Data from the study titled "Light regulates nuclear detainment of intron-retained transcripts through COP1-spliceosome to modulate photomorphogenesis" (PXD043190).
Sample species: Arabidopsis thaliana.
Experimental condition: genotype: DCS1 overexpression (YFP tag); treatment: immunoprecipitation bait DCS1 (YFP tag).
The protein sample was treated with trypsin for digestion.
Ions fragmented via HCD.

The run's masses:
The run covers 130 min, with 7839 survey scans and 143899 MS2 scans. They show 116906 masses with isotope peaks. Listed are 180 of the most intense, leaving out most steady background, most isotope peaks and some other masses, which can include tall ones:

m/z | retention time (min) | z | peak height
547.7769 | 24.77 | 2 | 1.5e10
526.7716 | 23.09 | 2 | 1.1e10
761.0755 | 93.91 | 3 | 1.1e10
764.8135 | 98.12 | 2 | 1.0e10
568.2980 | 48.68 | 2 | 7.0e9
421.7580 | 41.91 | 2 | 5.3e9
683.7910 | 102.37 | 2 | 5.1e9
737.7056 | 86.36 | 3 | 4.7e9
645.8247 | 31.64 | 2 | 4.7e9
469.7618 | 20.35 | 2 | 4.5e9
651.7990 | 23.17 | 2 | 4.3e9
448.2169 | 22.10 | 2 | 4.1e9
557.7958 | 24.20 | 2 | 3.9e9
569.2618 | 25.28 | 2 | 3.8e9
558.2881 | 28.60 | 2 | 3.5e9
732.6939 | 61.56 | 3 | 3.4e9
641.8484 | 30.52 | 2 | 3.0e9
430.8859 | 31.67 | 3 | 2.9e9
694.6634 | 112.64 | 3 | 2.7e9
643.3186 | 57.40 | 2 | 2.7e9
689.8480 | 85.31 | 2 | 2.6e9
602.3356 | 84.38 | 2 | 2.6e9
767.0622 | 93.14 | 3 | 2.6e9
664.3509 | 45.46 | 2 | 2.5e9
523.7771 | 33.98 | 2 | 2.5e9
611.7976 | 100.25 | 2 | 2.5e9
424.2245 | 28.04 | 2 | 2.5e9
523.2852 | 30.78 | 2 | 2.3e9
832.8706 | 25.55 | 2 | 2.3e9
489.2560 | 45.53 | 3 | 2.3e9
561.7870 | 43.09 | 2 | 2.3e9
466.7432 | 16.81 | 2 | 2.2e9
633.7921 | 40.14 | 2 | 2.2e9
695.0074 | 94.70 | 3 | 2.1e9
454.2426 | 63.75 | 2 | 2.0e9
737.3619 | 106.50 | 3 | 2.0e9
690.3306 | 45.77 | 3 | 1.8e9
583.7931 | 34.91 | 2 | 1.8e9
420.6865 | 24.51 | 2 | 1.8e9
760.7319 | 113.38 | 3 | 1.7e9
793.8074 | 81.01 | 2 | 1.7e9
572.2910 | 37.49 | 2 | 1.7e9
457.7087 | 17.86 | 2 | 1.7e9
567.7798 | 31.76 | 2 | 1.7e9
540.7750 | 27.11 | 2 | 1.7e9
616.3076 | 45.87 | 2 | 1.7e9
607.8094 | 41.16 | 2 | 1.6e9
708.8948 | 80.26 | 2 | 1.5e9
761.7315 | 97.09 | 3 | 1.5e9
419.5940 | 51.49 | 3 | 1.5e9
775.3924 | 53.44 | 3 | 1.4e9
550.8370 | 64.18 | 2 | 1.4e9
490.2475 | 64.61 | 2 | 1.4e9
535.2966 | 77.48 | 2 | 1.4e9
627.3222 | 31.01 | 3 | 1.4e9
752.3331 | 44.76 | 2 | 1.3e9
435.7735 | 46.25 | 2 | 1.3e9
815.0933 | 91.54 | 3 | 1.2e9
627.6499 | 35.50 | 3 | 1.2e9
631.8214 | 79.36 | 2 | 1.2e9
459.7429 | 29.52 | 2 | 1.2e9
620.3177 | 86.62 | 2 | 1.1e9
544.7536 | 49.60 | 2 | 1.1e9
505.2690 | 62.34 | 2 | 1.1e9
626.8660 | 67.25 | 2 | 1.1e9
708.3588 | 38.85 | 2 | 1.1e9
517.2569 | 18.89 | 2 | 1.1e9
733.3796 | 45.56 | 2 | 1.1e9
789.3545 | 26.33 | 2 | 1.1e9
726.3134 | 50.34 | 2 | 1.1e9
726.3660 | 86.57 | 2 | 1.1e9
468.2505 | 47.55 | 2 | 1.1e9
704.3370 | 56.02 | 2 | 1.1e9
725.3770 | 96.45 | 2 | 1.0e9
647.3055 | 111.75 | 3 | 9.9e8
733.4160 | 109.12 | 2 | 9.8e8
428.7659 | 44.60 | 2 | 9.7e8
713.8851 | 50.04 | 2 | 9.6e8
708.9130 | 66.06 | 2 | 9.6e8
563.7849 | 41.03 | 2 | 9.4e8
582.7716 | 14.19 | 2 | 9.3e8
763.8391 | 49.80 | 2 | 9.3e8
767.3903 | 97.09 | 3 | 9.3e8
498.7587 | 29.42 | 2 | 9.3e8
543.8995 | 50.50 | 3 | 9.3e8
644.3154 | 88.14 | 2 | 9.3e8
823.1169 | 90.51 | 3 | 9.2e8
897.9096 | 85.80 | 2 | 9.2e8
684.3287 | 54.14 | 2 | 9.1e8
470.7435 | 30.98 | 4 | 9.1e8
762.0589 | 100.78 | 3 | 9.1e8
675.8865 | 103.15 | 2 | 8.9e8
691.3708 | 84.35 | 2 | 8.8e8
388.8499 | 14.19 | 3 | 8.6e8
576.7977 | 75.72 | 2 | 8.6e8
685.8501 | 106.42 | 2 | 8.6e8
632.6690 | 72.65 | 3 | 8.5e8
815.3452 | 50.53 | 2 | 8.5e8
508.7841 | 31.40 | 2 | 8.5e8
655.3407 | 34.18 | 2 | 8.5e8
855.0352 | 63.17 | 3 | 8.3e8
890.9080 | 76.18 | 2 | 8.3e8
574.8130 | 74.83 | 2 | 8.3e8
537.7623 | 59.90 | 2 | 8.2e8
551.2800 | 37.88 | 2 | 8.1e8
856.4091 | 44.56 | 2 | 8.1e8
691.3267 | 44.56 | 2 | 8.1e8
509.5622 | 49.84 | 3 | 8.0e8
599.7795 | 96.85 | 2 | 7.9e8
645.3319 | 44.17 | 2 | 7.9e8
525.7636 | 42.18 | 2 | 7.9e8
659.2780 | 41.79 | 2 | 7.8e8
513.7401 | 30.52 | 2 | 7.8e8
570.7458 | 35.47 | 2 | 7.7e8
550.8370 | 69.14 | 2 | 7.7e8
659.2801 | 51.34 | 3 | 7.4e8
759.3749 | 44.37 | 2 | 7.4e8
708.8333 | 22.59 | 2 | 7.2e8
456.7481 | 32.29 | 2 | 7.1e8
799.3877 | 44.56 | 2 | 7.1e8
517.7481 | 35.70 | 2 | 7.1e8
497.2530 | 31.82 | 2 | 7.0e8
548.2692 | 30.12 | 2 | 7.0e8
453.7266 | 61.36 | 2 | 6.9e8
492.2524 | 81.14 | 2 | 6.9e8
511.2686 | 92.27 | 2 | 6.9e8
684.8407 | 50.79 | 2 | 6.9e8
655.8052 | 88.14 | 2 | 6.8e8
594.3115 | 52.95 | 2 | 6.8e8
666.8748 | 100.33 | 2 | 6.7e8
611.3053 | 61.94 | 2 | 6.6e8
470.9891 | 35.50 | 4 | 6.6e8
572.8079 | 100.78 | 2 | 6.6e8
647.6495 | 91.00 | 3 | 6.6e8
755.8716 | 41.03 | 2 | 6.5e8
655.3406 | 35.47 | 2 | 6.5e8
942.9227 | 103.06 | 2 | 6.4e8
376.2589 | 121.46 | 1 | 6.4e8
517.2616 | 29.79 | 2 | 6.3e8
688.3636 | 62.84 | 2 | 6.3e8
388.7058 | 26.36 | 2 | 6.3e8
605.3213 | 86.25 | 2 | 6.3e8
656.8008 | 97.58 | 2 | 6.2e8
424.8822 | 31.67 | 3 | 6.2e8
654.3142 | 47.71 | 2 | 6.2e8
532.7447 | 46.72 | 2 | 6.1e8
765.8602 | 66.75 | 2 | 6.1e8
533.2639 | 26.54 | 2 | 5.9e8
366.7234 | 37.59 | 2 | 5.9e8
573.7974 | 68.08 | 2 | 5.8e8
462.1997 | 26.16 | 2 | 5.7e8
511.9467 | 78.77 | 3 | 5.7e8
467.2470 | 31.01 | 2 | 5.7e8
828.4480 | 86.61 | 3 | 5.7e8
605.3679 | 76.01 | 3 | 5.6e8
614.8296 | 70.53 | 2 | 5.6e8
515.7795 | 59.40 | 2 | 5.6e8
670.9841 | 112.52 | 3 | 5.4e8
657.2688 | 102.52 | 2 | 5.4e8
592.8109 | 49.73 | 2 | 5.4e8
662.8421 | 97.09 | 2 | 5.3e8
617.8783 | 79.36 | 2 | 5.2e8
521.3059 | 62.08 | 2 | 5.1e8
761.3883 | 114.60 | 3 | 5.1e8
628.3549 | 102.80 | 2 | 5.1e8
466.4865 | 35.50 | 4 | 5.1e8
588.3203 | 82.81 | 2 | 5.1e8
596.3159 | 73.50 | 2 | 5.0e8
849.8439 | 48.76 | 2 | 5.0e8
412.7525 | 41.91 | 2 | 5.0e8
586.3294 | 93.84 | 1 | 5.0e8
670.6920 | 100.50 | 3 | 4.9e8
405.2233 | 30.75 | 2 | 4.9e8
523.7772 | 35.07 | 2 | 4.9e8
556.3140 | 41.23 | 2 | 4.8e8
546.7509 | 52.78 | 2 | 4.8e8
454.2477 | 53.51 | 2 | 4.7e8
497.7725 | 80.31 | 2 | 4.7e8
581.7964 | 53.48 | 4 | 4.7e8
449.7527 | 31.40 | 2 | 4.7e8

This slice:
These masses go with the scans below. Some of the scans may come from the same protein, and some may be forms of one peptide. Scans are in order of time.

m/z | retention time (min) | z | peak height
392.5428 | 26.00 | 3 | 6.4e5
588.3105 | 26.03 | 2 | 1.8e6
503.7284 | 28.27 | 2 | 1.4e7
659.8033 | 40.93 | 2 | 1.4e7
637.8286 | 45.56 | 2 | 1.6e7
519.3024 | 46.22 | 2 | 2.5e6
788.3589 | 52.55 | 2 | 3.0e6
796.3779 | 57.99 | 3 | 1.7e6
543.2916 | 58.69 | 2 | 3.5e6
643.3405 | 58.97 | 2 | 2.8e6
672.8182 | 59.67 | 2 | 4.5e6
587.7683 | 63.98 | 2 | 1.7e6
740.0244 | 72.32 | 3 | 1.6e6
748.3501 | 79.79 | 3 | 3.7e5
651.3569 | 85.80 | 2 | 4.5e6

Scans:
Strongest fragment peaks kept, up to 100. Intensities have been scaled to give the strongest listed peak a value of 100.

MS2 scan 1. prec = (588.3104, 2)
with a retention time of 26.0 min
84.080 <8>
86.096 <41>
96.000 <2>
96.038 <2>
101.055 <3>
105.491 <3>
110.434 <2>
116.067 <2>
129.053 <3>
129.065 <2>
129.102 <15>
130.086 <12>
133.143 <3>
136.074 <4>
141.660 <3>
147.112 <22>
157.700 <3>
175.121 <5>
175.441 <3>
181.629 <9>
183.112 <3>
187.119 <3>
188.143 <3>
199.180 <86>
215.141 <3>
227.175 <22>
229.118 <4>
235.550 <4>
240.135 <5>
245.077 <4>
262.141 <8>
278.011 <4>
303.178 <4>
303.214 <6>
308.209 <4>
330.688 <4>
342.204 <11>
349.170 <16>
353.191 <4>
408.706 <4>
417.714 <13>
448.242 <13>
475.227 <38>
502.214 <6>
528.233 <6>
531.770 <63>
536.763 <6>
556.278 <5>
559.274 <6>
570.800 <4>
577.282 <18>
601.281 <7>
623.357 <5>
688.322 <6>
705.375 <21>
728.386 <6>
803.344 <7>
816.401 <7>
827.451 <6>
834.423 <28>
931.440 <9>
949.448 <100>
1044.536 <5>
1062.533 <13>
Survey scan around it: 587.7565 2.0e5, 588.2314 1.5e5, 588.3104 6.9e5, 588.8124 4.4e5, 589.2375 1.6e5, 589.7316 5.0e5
Interpretation: LLDEKEVSDK
Assignment confidence: secure, 99%
Lower-ranked matches: none
From: Aldehyde dehydrogenase family 3 member H1 (ALDH3H1, Q70DU8)
Assigned peaks: 147.11 is y1, 262.14 is y2, 349.17 is y3, 448.24 is y4, 577.28 is y5, 705.38 is y6, 353.19 is y6^2, 834.42 is y7, 417.71 is y7^2, 949.45 is y8, 475.23 is y8^2, 1062.53 is y9, 531.77 is y9^2, 227.18 is b2, 342.20 is b3, 728.39 is b6, 827.45 is b7, 129.10 is y1-18, 130.09 is y1-17, 559.27 is y5-18, 816.40 is y7-18, 408.71 is y7-18^2, 931.44 is y8-18, 1044.54 is y9-18, 199.18 is a2, 229.12 is int LD, 245.08 is int DE, 502.21 is int DEKE, 84.08 is imm K-17, 86.10 is imm L/I

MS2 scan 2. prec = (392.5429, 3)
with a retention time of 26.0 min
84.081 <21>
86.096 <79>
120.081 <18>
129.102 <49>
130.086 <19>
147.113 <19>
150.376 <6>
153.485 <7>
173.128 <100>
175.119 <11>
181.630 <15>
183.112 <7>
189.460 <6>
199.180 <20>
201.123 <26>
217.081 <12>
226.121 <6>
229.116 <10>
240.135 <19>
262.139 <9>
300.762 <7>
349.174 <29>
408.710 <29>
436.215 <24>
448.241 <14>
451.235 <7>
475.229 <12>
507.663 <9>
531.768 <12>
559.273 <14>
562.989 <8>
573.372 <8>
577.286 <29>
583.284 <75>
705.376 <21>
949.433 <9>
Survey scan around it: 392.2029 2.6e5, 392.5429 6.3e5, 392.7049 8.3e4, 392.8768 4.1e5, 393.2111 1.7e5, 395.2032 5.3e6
Same neutral mass as scan 1, at another charge and at about the same time. Shared peaks include that scan's y2, y3, y4, y5, y6, y8, y8^2 and y9^2.
Interpretation: LLDEKEVSDK
Assignment confidence: secure, 99%
Lower-ranked matches: none
From: Aldehyde dehydrogenase family 3 member H1 (ALDH3H1, Q70DU8)
Assigned peaks: 147.11 is y1, 262.14 is y2, 349.17 is y3, 448.24 is y4, 577.29 is y5, 705.38 is y6, 949.43 is y8, 475.23 is y8^2, 531.77 is y9^2, 129.10 is y1-18, 130.09 is y1-17, 559.27 is y5-18, 408.71 is y7-18^2, 199.18 is a2, 201.12 is int LD-28, 229.12 is int LD, 84.08 is imm K-17, 86.10 is imm L/I

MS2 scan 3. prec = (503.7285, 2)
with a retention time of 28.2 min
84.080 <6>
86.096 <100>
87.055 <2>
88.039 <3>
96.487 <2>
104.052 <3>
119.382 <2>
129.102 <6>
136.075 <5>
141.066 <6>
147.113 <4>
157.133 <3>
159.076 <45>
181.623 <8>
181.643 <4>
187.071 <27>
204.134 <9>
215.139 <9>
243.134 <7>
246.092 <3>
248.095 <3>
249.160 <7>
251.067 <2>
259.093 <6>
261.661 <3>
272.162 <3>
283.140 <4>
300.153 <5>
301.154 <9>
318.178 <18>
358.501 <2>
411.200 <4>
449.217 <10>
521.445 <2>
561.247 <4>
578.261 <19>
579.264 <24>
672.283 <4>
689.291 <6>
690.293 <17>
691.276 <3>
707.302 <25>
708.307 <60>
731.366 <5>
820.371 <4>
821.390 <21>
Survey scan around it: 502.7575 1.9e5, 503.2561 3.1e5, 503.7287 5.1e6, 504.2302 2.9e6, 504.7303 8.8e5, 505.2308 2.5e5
Interpretation: DAIEEMNGK
Assignment confidence: secure, 99%
Lower-ranked matches: none
From: Glycine-rich RNA-binding protein 8 (RBG8, Q03251)
Assigned peaks: 147.11 is y1, 204.13 is y2, 318.18 is y3, 449.22 is y4, 578.26 is y5, 707.30 is y6, 187.07 is b2, 300.15 is b3, 129.10 is y1-18, 301.15 is y3-17, 88.04 is a1, 159.08 is a2, 272.16 is a3, 215.14 is int IE-28, 243.13 is int IE, 246.09 is int MN, 259.09 is int EE, 84.08 is imm K-17, 86.10 is imm L/I, 87.06 is imm N, 104.05 is imm M

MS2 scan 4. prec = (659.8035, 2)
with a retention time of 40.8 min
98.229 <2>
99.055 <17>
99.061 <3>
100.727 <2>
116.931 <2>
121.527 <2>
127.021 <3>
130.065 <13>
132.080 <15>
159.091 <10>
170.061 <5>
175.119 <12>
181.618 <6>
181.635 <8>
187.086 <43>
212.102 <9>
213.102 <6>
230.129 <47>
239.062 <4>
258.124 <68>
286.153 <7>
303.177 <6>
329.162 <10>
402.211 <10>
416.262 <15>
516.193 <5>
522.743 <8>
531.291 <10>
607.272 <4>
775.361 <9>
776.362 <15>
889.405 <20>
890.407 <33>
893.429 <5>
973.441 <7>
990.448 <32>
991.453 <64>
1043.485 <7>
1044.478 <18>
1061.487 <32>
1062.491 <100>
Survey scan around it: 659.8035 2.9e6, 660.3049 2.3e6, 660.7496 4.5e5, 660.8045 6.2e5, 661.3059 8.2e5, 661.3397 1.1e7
Interpretation: AWATNDEDLQR
Assignment confidence: secure, 99%
Lower-ranked matches: none
From: Glycine-rich RNA-binding protein 8 (RBG8, Q03251)
Assigned peaks: 175.12 is y1, 303.18 is y2, 416.26 is y3, 531.29 is y4, 775.36 is y6, 889.41 is y7, 990.45 is y8, 1061.49 is y9, 258.12 is b2, 329.16 is b3, 286.15 is y2-17, 1043.49 is y9-18, 522.74 is y9-17^2, 230.13 is a2, 159.09 is imm W

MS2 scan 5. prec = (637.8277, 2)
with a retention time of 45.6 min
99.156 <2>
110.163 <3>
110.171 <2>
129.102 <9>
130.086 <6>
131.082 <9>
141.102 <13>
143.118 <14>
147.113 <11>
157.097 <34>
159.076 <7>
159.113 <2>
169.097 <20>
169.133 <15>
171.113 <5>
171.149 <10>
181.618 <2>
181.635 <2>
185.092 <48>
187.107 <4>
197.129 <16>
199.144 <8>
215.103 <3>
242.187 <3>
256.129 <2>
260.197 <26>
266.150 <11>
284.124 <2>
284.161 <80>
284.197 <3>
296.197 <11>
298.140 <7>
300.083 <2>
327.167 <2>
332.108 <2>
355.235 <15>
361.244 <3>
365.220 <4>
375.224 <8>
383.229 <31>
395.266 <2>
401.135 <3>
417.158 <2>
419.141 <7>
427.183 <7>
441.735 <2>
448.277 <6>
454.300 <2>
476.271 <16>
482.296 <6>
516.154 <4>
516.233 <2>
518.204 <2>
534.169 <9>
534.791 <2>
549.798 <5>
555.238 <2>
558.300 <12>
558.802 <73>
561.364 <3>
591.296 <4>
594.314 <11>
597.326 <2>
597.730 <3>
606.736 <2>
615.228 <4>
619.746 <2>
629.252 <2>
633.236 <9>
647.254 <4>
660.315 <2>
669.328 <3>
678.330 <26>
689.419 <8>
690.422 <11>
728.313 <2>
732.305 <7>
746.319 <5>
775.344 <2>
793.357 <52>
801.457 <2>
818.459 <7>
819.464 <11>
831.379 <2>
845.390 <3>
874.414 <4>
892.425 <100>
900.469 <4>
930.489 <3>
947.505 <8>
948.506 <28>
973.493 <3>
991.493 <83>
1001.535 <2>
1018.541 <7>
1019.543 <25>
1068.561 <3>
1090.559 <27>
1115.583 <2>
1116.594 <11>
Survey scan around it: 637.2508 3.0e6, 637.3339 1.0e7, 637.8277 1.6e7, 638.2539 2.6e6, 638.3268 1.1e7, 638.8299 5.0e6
Interpretation: SPVVVDSDTDLK
Assignment confidence: secure, 99%
Lower-ranked matches: none
From: Aldehyde dehydrogenase family 3 member H1 (ALDH3H1, Q70DU8)
Assigned peaks: 147.11 is y1, 260.20 is y2, 375.22 is y3, 476.27 is y4, 591.30 is y5, 678.33 is y6, 793.36 is y7, 892.43 is y8, 991.49 is y9, 1090.56 is y10, 594.31 is y11^2, 185.09 is b2, 284.16 is b3, 383.23 is b4, 482.30 is b5, 597.33 is b6, 129.10 is y1-18, 130.09 is y1-17, 242.19 is y2-18, 660.32 is y6-18, 775.34 is y7-18, 874.41 is y8-18, 266.15 is b3-18, 365.22 is b4-18, 157.10 is a2, 355.24 is a4, 454.30 is a5, 169.13 is int PV-28, 171.15 is int VV-28, 187.11 is int VD-28, 197.13 is int PV, 199.14 is int VV, 215.10 is int VD, 296.20 is int PVV, 332.11 is int DTD, 395.27 is int PVVV, 419.14 is int DSDT

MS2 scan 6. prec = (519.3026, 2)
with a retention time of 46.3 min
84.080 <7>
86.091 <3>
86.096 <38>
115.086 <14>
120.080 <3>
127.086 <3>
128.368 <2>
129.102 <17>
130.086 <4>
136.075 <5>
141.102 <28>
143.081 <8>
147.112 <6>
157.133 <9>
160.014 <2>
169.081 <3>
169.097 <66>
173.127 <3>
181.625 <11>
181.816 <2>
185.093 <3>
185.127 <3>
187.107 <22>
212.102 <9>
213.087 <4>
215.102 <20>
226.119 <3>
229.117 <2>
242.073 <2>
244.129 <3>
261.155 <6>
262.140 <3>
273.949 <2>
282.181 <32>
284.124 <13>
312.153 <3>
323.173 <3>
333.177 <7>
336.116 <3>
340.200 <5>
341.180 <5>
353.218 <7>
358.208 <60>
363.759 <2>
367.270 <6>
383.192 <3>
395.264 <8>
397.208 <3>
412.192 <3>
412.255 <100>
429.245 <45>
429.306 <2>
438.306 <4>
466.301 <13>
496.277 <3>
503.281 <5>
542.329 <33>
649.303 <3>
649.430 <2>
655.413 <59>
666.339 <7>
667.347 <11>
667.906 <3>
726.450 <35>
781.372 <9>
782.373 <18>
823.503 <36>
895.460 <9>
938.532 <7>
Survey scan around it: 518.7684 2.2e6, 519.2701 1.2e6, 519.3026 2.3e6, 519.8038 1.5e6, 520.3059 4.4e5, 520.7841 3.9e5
Interpretation: VDPALIAPNK
Assignment confidence: secure, 99%
Lower-ranked matches: none
From: Protein Ycf2 (ycf2-A, P56786)
Assigned peaks: 147.11 is y1, 261.16 is y2, 358.21 is y3, 429.25 is y4, 542.33 is y5, 655.41 is y6, 726.45 is y7, 823.50 is y8, 412.26 is y8^2, 938.53 is y9, 215.10 is b2, 312.15 is b3, 383.19 is b4, 496.28 is b5, 129.10 is y1-18, 130.09 is y1-17, 244.13 is y2-17, 340.20 is y3-18, 341.18 is y3-17, 187.11 is a2, 141.10 is int PA-28, 157.13 is int AL-28, 169.10 is int PA, 185.09 is int DP-28, 185.13 is int AL, 212.10 is int PN, 213.09 is int DP, 282.18 is int PAL, 284.12 is int DPA, 395.26 is int PALI, 397.21 is int DPAL, 466.30 is int PALIA, 84.08 is imm K-17, 86.10 is imm L/I

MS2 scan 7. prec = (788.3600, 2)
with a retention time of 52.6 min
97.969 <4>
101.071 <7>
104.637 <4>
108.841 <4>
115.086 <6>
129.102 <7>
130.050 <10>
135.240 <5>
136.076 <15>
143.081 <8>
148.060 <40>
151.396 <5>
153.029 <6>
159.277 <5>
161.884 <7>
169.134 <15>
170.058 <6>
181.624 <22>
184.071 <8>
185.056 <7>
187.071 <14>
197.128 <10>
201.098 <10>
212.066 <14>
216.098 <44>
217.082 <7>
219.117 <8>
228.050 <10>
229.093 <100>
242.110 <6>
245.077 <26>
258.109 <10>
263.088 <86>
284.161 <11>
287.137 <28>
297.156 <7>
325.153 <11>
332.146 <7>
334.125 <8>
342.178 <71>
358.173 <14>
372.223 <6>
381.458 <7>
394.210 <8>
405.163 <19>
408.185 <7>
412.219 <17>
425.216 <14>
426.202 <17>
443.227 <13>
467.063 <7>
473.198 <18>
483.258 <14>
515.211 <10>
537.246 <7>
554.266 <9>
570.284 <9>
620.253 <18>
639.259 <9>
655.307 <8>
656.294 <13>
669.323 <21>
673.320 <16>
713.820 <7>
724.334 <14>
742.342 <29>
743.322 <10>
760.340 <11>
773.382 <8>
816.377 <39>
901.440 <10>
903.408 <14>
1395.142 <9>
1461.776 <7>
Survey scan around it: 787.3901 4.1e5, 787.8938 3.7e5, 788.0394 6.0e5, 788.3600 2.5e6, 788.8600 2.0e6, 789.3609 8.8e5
Interpretation: NNITETSPVSQAADE
Assignment confidence: secure, 99%
Lower-ranked matches: none
From: MICOS complex subunit Mic10 (At1g72170, A0A178W4U8)
Assigned peaks: 148.06 is y1, 263.09 is y2, 334.13 is y3, 405.16 is y4, 620.25 is y6, 816.38 is y8, 903.41 is y9, 229.09 is b2, 342.18 is b3, 443.23 is b4, 673.32 is b6, 760.34 is b7, 130.05 is y1-18, 245.08 is y2-18, 515.21 is y5-18, 212.07 is b2-17, 325.15 is b3-17, 425.22 is b4-18, 426.20 is b4-17, 655.31 is b6-18, 656.29 is b6-17, 742.34 is b7-18, 743.32 is b7-17, 201.10 is a2, 115.09 is int AA-28, 143.08 is int AA, 169.13 is int PV-28, 187.07 is int AD, 197.13 is int PV, 216.10 is int SQ, 258.11 is int AAD, 284.16 is int SPV, 287.14 is int SQA, 332.15 is int TET, 358.17 is int SQAA, 412.22 is int PVSQ, 483.26 is int PVSQA, 101.07 is imm Q

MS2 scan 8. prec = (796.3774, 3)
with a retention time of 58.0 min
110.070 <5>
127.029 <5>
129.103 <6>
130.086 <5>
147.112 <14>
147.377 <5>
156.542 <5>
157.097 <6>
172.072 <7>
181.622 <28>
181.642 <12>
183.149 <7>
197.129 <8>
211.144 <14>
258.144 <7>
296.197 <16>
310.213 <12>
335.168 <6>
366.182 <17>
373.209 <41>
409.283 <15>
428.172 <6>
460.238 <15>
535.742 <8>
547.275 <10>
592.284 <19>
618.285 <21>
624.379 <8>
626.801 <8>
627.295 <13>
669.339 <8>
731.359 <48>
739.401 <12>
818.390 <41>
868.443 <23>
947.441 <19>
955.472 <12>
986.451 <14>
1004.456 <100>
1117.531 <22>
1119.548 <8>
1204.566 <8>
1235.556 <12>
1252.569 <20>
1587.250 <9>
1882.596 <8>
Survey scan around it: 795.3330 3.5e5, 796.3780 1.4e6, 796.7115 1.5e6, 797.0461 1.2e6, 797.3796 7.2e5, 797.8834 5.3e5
Interpretation: IPVVSQDESGNGSLGESPSSSPEK
Assignment confidence: secure, 99%
Lower-ranked matches: none
From: ADP,ATP carrier protein 1, chloroplastic (AATP1, Q39002)
Assigned peaks: 147.11 is y1, 373.21 is y3, 460.24 is y4, 547.28 is y5, 731.36 is y7, 366.18 is y7^2, 818.39 is y8, 947.44 is y9, 1004.46 is y10, 1117.53 is y11, 1204.57 is y12, 211.14 is b2, 310.21 is b3, 409.28 is b4, 624.38 is b6, 739.40 is b7, 868.44 is b8, 955.47 is b9, 129.10 is y1-18, 130.09 is y1-17, 258.14 is y2-18, 986.45 is y10-18, 1252.57 is b13-18, 183.15 is a2, 172.07 is int GN, 197.13 is int PV, 296.20 is int PVV

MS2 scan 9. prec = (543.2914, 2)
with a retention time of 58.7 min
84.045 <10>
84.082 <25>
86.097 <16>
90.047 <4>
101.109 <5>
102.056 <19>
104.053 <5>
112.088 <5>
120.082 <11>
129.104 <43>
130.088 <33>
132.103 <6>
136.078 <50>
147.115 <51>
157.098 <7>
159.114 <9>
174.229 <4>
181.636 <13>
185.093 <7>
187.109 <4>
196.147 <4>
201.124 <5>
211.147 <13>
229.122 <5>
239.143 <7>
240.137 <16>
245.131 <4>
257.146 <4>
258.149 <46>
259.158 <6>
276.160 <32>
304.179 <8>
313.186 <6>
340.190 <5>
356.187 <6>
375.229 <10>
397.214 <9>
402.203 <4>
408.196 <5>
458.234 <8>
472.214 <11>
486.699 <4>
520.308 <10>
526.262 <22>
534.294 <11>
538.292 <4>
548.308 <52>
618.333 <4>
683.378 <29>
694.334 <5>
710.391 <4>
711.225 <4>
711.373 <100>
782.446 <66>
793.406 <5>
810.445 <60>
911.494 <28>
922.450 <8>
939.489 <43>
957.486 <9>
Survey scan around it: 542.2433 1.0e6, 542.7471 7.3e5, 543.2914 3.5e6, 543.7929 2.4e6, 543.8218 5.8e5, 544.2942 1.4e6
Interpretation: RFPFYVEK
Assignment confidence: secure, 98%
Lower-ranked matches: none
From: Protein Ycf2 (ycf2-A, P56786)
Assigned peaks: 147.12 is y1, 276.16 is y2, 375.23 is y3, 538.29 is y4, 304.18 is b2, 548.31 is b4, 711.37 is b5, 356.19 is b5^2, 810.45 is b6, 939.49 is b7, 129.10 is y1-18, 130.09 is y1-17, 258.15 is y2-18, 911.49 is y7-18, 694.33 is b5-17, 793.41 is b6-17, 397.21 is b6-17^2, 922.45 is b7-17, 520.31 is a4, 683.38 is a5, 782.45 is a6, 534.29 is prec-18^2, 201.12 is int VE-28, 229.12 is int VE, 245.13 is int FP, 408.20 is int PFY, 84.05 is imm E-18, 84.08 is imm K-17, 101.11 is imm K, 102.06 is imm E, 112.09 is imm R-17, 120.08 is imm F, 136.08 is imm Y

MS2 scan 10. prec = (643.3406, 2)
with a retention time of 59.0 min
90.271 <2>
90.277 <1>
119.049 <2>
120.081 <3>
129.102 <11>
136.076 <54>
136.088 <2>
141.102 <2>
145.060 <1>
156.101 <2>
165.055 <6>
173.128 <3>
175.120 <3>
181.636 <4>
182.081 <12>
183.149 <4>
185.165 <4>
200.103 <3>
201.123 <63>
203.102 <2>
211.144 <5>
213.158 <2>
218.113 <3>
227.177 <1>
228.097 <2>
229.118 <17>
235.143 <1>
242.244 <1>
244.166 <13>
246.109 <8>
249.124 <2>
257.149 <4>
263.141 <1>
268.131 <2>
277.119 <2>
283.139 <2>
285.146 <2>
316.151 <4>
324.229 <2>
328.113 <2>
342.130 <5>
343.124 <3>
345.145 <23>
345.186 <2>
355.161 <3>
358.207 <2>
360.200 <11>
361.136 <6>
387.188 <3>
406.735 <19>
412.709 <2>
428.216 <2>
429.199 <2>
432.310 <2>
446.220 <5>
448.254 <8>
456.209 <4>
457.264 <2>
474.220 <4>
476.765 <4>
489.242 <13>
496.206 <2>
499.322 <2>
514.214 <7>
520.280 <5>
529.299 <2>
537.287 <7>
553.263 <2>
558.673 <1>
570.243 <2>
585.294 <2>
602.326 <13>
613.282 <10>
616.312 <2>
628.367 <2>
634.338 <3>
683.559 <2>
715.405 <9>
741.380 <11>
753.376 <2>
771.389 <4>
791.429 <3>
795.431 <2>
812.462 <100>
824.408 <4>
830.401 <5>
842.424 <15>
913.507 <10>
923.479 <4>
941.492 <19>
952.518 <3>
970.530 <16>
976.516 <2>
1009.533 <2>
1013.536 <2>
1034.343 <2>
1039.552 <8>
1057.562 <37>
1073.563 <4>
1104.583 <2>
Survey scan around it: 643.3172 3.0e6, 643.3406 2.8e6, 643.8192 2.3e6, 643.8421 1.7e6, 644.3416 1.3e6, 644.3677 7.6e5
Interpretation: DISGTPLIEGQR
Assignment confidence: secure, 99%
Lower-ranked matches: none
From: Protein Ycf2 (ycf2-A, P56786)
Assigned peaks: 175.12 is y1, 360.20 is y3, 489.24 is y4, 602.33 is y5, 715.41 is y6, 358.21 is y6^2, 812.46 is y7, 406.74 is y7^2, 913.51 is y8, 457.26 is y8^2, 970.53 is y9, 1057.56 is y10, 229.12 is b2, 316.15 is b3, 474.22 is b5, 585.29 is y5-17, 795.43 is y7-17, 448.25 is y8-18^2, 952.52 is y9-18, 476.77 is y9-18^2, 1039.55 is y10-18, 520.28 is y10-18^2, 355.16 is b4-18, 456.21 is b5-18, 553.26 is b6-18, 201.12 is a2, 634.34 is prec-18^2, 145.06 is int SG, 183.15 is int PL-28, 211.14 is int PL, 227.18 is int LI, 228.10 is int SGT-18, 246.11 is int SGT, 324.23 is int PLI, 428.22 is int IEGQ

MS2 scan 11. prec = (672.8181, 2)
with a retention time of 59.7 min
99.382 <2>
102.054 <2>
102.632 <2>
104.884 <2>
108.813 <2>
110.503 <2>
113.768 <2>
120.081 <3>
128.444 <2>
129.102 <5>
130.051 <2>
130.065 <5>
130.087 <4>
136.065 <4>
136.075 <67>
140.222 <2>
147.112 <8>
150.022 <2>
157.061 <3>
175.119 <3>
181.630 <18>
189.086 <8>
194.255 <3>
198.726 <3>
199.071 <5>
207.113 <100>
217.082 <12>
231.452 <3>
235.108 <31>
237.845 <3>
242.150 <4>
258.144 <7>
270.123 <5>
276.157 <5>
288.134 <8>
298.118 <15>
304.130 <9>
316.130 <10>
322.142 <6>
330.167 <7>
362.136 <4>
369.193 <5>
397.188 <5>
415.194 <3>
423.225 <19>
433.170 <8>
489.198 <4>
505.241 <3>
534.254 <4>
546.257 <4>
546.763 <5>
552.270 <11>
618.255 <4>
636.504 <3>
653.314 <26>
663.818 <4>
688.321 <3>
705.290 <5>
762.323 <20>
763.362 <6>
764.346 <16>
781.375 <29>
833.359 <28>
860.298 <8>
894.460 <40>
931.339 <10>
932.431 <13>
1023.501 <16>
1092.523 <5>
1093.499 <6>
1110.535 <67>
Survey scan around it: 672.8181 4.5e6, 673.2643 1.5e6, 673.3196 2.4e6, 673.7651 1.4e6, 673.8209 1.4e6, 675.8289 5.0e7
Interpretation: AYSELQTEFEK
Assignment confidence: secure, 99%
Lower-ranked matches: none
From: Protein Ycf2 (ycf2-A, P56786)
Assigned peaks: 147.11 is y1, 276.16 is y2, 423.23 is y3, 552.27 is y4, 653.31 is y5, 781.38 is y6, 894.46 is y7, 1023.50 is y8, 1110.54 is y9, 235.11 is b2, 322.14 is b3, 129.10 is y1-18, 130.09 is y1-17, 258.14 is y2-18, 534.25 is y4-18, 763.36 is y6-18, 764.35 is y6-17, 1092.52 is y9-18, 1093.50 is y9-17, 546.76 is y9-18^2, 304.13 is b3-18, 433.17 is b4-18, 546.26 is b5-18, 207.11 is a2, 663.82 is prec-18^2, 189.09 is int SE-28, 199.07 is int SE-18, 217.08 is int SE, 242.15 is int LQ, 330.17 is int SEL, 102.05 is imm E, 120.08 is imm F, 136.08 is imm Y

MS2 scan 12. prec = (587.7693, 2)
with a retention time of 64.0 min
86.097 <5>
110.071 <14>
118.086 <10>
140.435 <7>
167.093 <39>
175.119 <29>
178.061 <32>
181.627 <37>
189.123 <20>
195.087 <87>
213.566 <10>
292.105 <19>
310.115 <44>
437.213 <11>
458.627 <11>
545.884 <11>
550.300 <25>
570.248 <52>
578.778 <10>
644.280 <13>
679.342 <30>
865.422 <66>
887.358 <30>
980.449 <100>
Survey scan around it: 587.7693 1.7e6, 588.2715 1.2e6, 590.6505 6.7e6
Interpretation: GHDWELFDR
Assignment confidence: secure, 99%
Lower-ranked matches: none
From: Protein Ycf2 (ycf2-A, P56786)
Assigned peaks: 175.12 is y1, 437.21 is y3, 550.30 is y4, 679.34 is y5, 865.42 is y6, 980.45 is y7, 195.09 is b2, 310.12 is b3, 292.11 is b3-18, 167.09 is a2, 86.10 is imm L/I, 110.07 is imm H

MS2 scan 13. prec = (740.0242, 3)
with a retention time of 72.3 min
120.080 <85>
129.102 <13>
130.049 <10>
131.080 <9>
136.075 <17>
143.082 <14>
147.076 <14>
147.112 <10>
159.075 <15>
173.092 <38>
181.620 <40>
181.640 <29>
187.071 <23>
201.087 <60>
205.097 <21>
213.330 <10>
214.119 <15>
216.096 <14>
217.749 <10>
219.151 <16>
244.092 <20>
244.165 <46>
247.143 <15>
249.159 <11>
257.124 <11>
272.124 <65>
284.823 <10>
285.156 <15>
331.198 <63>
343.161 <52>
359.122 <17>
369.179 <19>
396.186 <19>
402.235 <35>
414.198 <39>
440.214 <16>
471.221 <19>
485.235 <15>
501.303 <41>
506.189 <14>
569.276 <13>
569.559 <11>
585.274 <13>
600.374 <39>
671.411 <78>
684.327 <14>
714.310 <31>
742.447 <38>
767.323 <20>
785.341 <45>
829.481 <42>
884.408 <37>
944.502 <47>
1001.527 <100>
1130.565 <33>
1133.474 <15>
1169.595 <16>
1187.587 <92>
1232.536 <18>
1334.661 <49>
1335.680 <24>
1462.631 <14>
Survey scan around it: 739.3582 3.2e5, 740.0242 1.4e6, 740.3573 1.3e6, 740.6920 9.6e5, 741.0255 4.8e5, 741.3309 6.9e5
Interpretation: AEAAAAGDGAVFGEGDSAAVVASPK
Assignment confidence: secure, 99%
Lower-ranked matches: none
From: ADP,ATP carrier protein 1, chloroplastic (AATP1, Q39002)
Assigned peaks: 147.11 is y1, 244.17 is y2, 331.20 is y3, 402.24 is y4, 501.30 is y5, 600.37 is y6, 671.41 is y7, 742.45 is y8, 829.48 is y9, 944.50 is y10, 1001.53 is y11, 1130.57 is y12, 1187.59 is y13, 1334.66 is y14, 201.09 is b2, 272.12 is b3, 343.16 is b4, 414.20 is b5, 485.24 is b6, 714.31 is b9, 785.34 is b10, 884.41 is b11, 129.10 is y1-18, 396.19 is b5-18, 173.09 is a2, 131.08 is int SA-28, 143.08 is int AA, 159.08 is int SA, 187.07 is int GE, 205.10 is int FG, 214.12 is int AAA, 219.15 is int VF-28, 244.09 is int AGD, 247.14 is int VF, 285.16 is int AAAA, 359.12 is int GEGD, 120.08 is imm F

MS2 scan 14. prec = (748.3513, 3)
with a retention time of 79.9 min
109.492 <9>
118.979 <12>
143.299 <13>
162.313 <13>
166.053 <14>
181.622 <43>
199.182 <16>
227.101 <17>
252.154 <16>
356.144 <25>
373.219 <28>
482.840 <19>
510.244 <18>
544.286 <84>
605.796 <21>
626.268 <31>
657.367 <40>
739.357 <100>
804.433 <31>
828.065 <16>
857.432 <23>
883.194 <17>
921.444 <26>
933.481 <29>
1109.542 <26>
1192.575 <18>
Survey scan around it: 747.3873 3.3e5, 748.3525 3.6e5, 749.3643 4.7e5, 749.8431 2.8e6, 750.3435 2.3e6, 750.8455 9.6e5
Interpretation: M(+15.99)NNHLLPEESEEFLGNPTR
Assignment confidence: probable, 90%
Lower-ranked matches: none
From: Protein Ycf2 (ycf2-A, P56786)
Assigned peaks: 373.22 is y3, 544.29 is y5, 657.37 is y6, 804.43 is y7, 933.48 is y8, 626.27 is b5, 739.36 is b6, 857.43 is y15-17^2, 227.10 is int PE, 356.14 is int PEE

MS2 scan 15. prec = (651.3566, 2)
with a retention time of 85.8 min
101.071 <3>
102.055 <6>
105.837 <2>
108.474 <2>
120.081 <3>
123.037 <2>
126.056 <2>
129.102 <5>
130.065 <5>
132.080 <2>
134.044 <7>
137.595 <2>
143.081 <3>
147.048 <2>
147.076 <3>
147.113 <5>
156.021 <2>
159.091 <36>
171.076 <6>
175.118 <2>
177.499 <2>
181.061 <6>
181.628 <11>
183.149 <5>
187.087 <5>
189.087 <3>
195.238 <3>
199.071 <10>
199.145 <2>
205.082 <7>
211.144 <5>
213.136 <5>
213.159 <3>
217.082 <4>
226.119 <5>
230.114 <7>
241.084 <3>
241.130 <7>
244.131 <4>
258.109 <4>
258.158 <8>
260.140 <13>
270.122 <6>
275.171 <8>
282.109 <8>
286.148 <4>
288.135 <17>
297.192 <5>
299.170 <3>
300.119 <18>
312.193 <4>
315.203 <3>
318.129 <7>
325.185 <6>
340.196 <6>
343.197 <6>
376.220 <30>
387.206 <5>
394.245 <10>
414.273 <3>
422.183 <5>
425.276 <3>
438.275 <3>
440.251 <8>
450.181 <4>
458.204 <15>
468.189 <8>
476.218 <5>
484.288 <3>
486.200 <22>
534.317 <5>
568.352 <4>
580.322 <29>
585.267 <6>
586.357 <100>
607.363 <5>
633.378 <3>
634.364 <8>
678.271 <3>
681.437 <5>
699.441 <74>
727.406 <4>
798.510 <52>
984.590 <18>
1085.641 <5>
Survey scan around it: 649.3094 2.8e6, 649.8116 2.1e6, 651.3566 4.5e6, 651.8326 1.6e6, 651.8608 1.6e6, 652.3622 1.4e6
Interpretation: ESTWVLPITQK
Assignment confidence: secure, 99%
Lower-ranked matches: none
From: Protein Ycf2 (ycf2-A, P56786)
Assigned peaks: 147.11 is y1, 275.17 is y2, 376.22 is y3, 586.36 is y5, 699.44 is y6, 798.51 is y7, 984.59 is y8, 1085.64 is y9, 217.08 is b2, 318.13 is b3, 129.10 is y1-18, 568.35 is y5-18, 681.44 is y6-18, 484.29 is y8-17^2, 534.32 is y9-18^2, 199.07 is b2-18, 300.12 is b3-18, 486.20 is b4-18, 585.27 is b5-18, 102.06 is a1, 189.09 is a2, 183.15 is int LP-28, 211.14 is int LP, 213.16 is int VL, 230.11 is int TQ, 260.14 is int TW-28, 270.12 is int TW-18, 288.14 is int TW, 312.19 is int PIT, 325.19 is int ITQ-18, 343.20 is int ITQ, 387.21 is int TWV, 425.28 is int LPIT, 440.25 is int PITQ, 101.07 is imm Q, 159.09 is imm W

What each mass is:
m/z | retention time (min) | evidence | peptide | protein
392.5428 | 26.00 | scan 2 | LLDEKEVSDK | ALDH3H1
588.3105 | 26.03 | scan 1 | LLDEKEVSDK | ALDH3H1
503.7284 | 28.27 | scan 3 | DAIEEMNGK | RBG8
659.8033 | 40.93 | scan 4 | AWATNDEDLQR | RBG8
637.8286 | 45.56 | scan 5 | SPVVVDSDTDLK | ALDH3H1
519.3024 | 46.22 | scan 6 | VDPALIAPNK | ycf2-A
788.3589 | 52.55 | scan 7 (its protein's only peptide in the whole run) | NNITETSPVSQAADE | MICOS complex subunit Mic10 (A0A178W4U8) (rests on one peptide)
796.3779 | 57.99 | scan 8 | IPVVSQDESGNGSLGESPSSSPEK | AATP1
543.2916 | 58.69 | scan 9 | RFPFYVEK | ycf2-A
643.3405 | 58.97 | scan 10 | DISGTPLIEGQR | ycf2-A
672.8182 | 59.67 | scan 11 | AYSELQTEFEK | ycf2-A
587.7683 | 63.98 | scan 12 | GHDWELFDR | ycf2-A
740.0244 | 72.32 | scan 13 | AEAAAAGDGAVFGEGDSAAVVASPK | AATP1
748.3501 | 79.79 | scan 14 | M(+15.99)NNHLLPEESEEFLGNPTR | ycf2-A
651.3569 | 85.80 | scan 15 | ESTWVLPITQK | ycf2-A

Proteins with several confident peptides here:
- Scans 1, 2 and 5: 2 peptides of Aldehyde dehydrogenase family 3 member H1 (ALDH3H1, Q70DU8). These scans cover residues 223-234 and 306-315 of its 484 residues.
- Scans 3 and 4: 2 peptides of Glycine-rich RNA-binding protein 8 (RBG8, Q03251). These scans cover residues 14-24 and 62-70 of its 169 residues.
- Scans 6, 9, 10, 11, 12, 14 and 15: 7 peptides of Protein Ycf2 (ycf2-A, P56786). These scans cover residues 158-168, 230-238, 473-491, 1049-1056, 1150-1161, 1375-1385 and 1798-1807 of its 2294 residues.
- Scans 8 and 13: 2 peptides of ADP,ATP carrier protein 1, chloroplastic (AATP1, Q39002). These scans cover residues 80-104 and 595-618 of its 624 residues.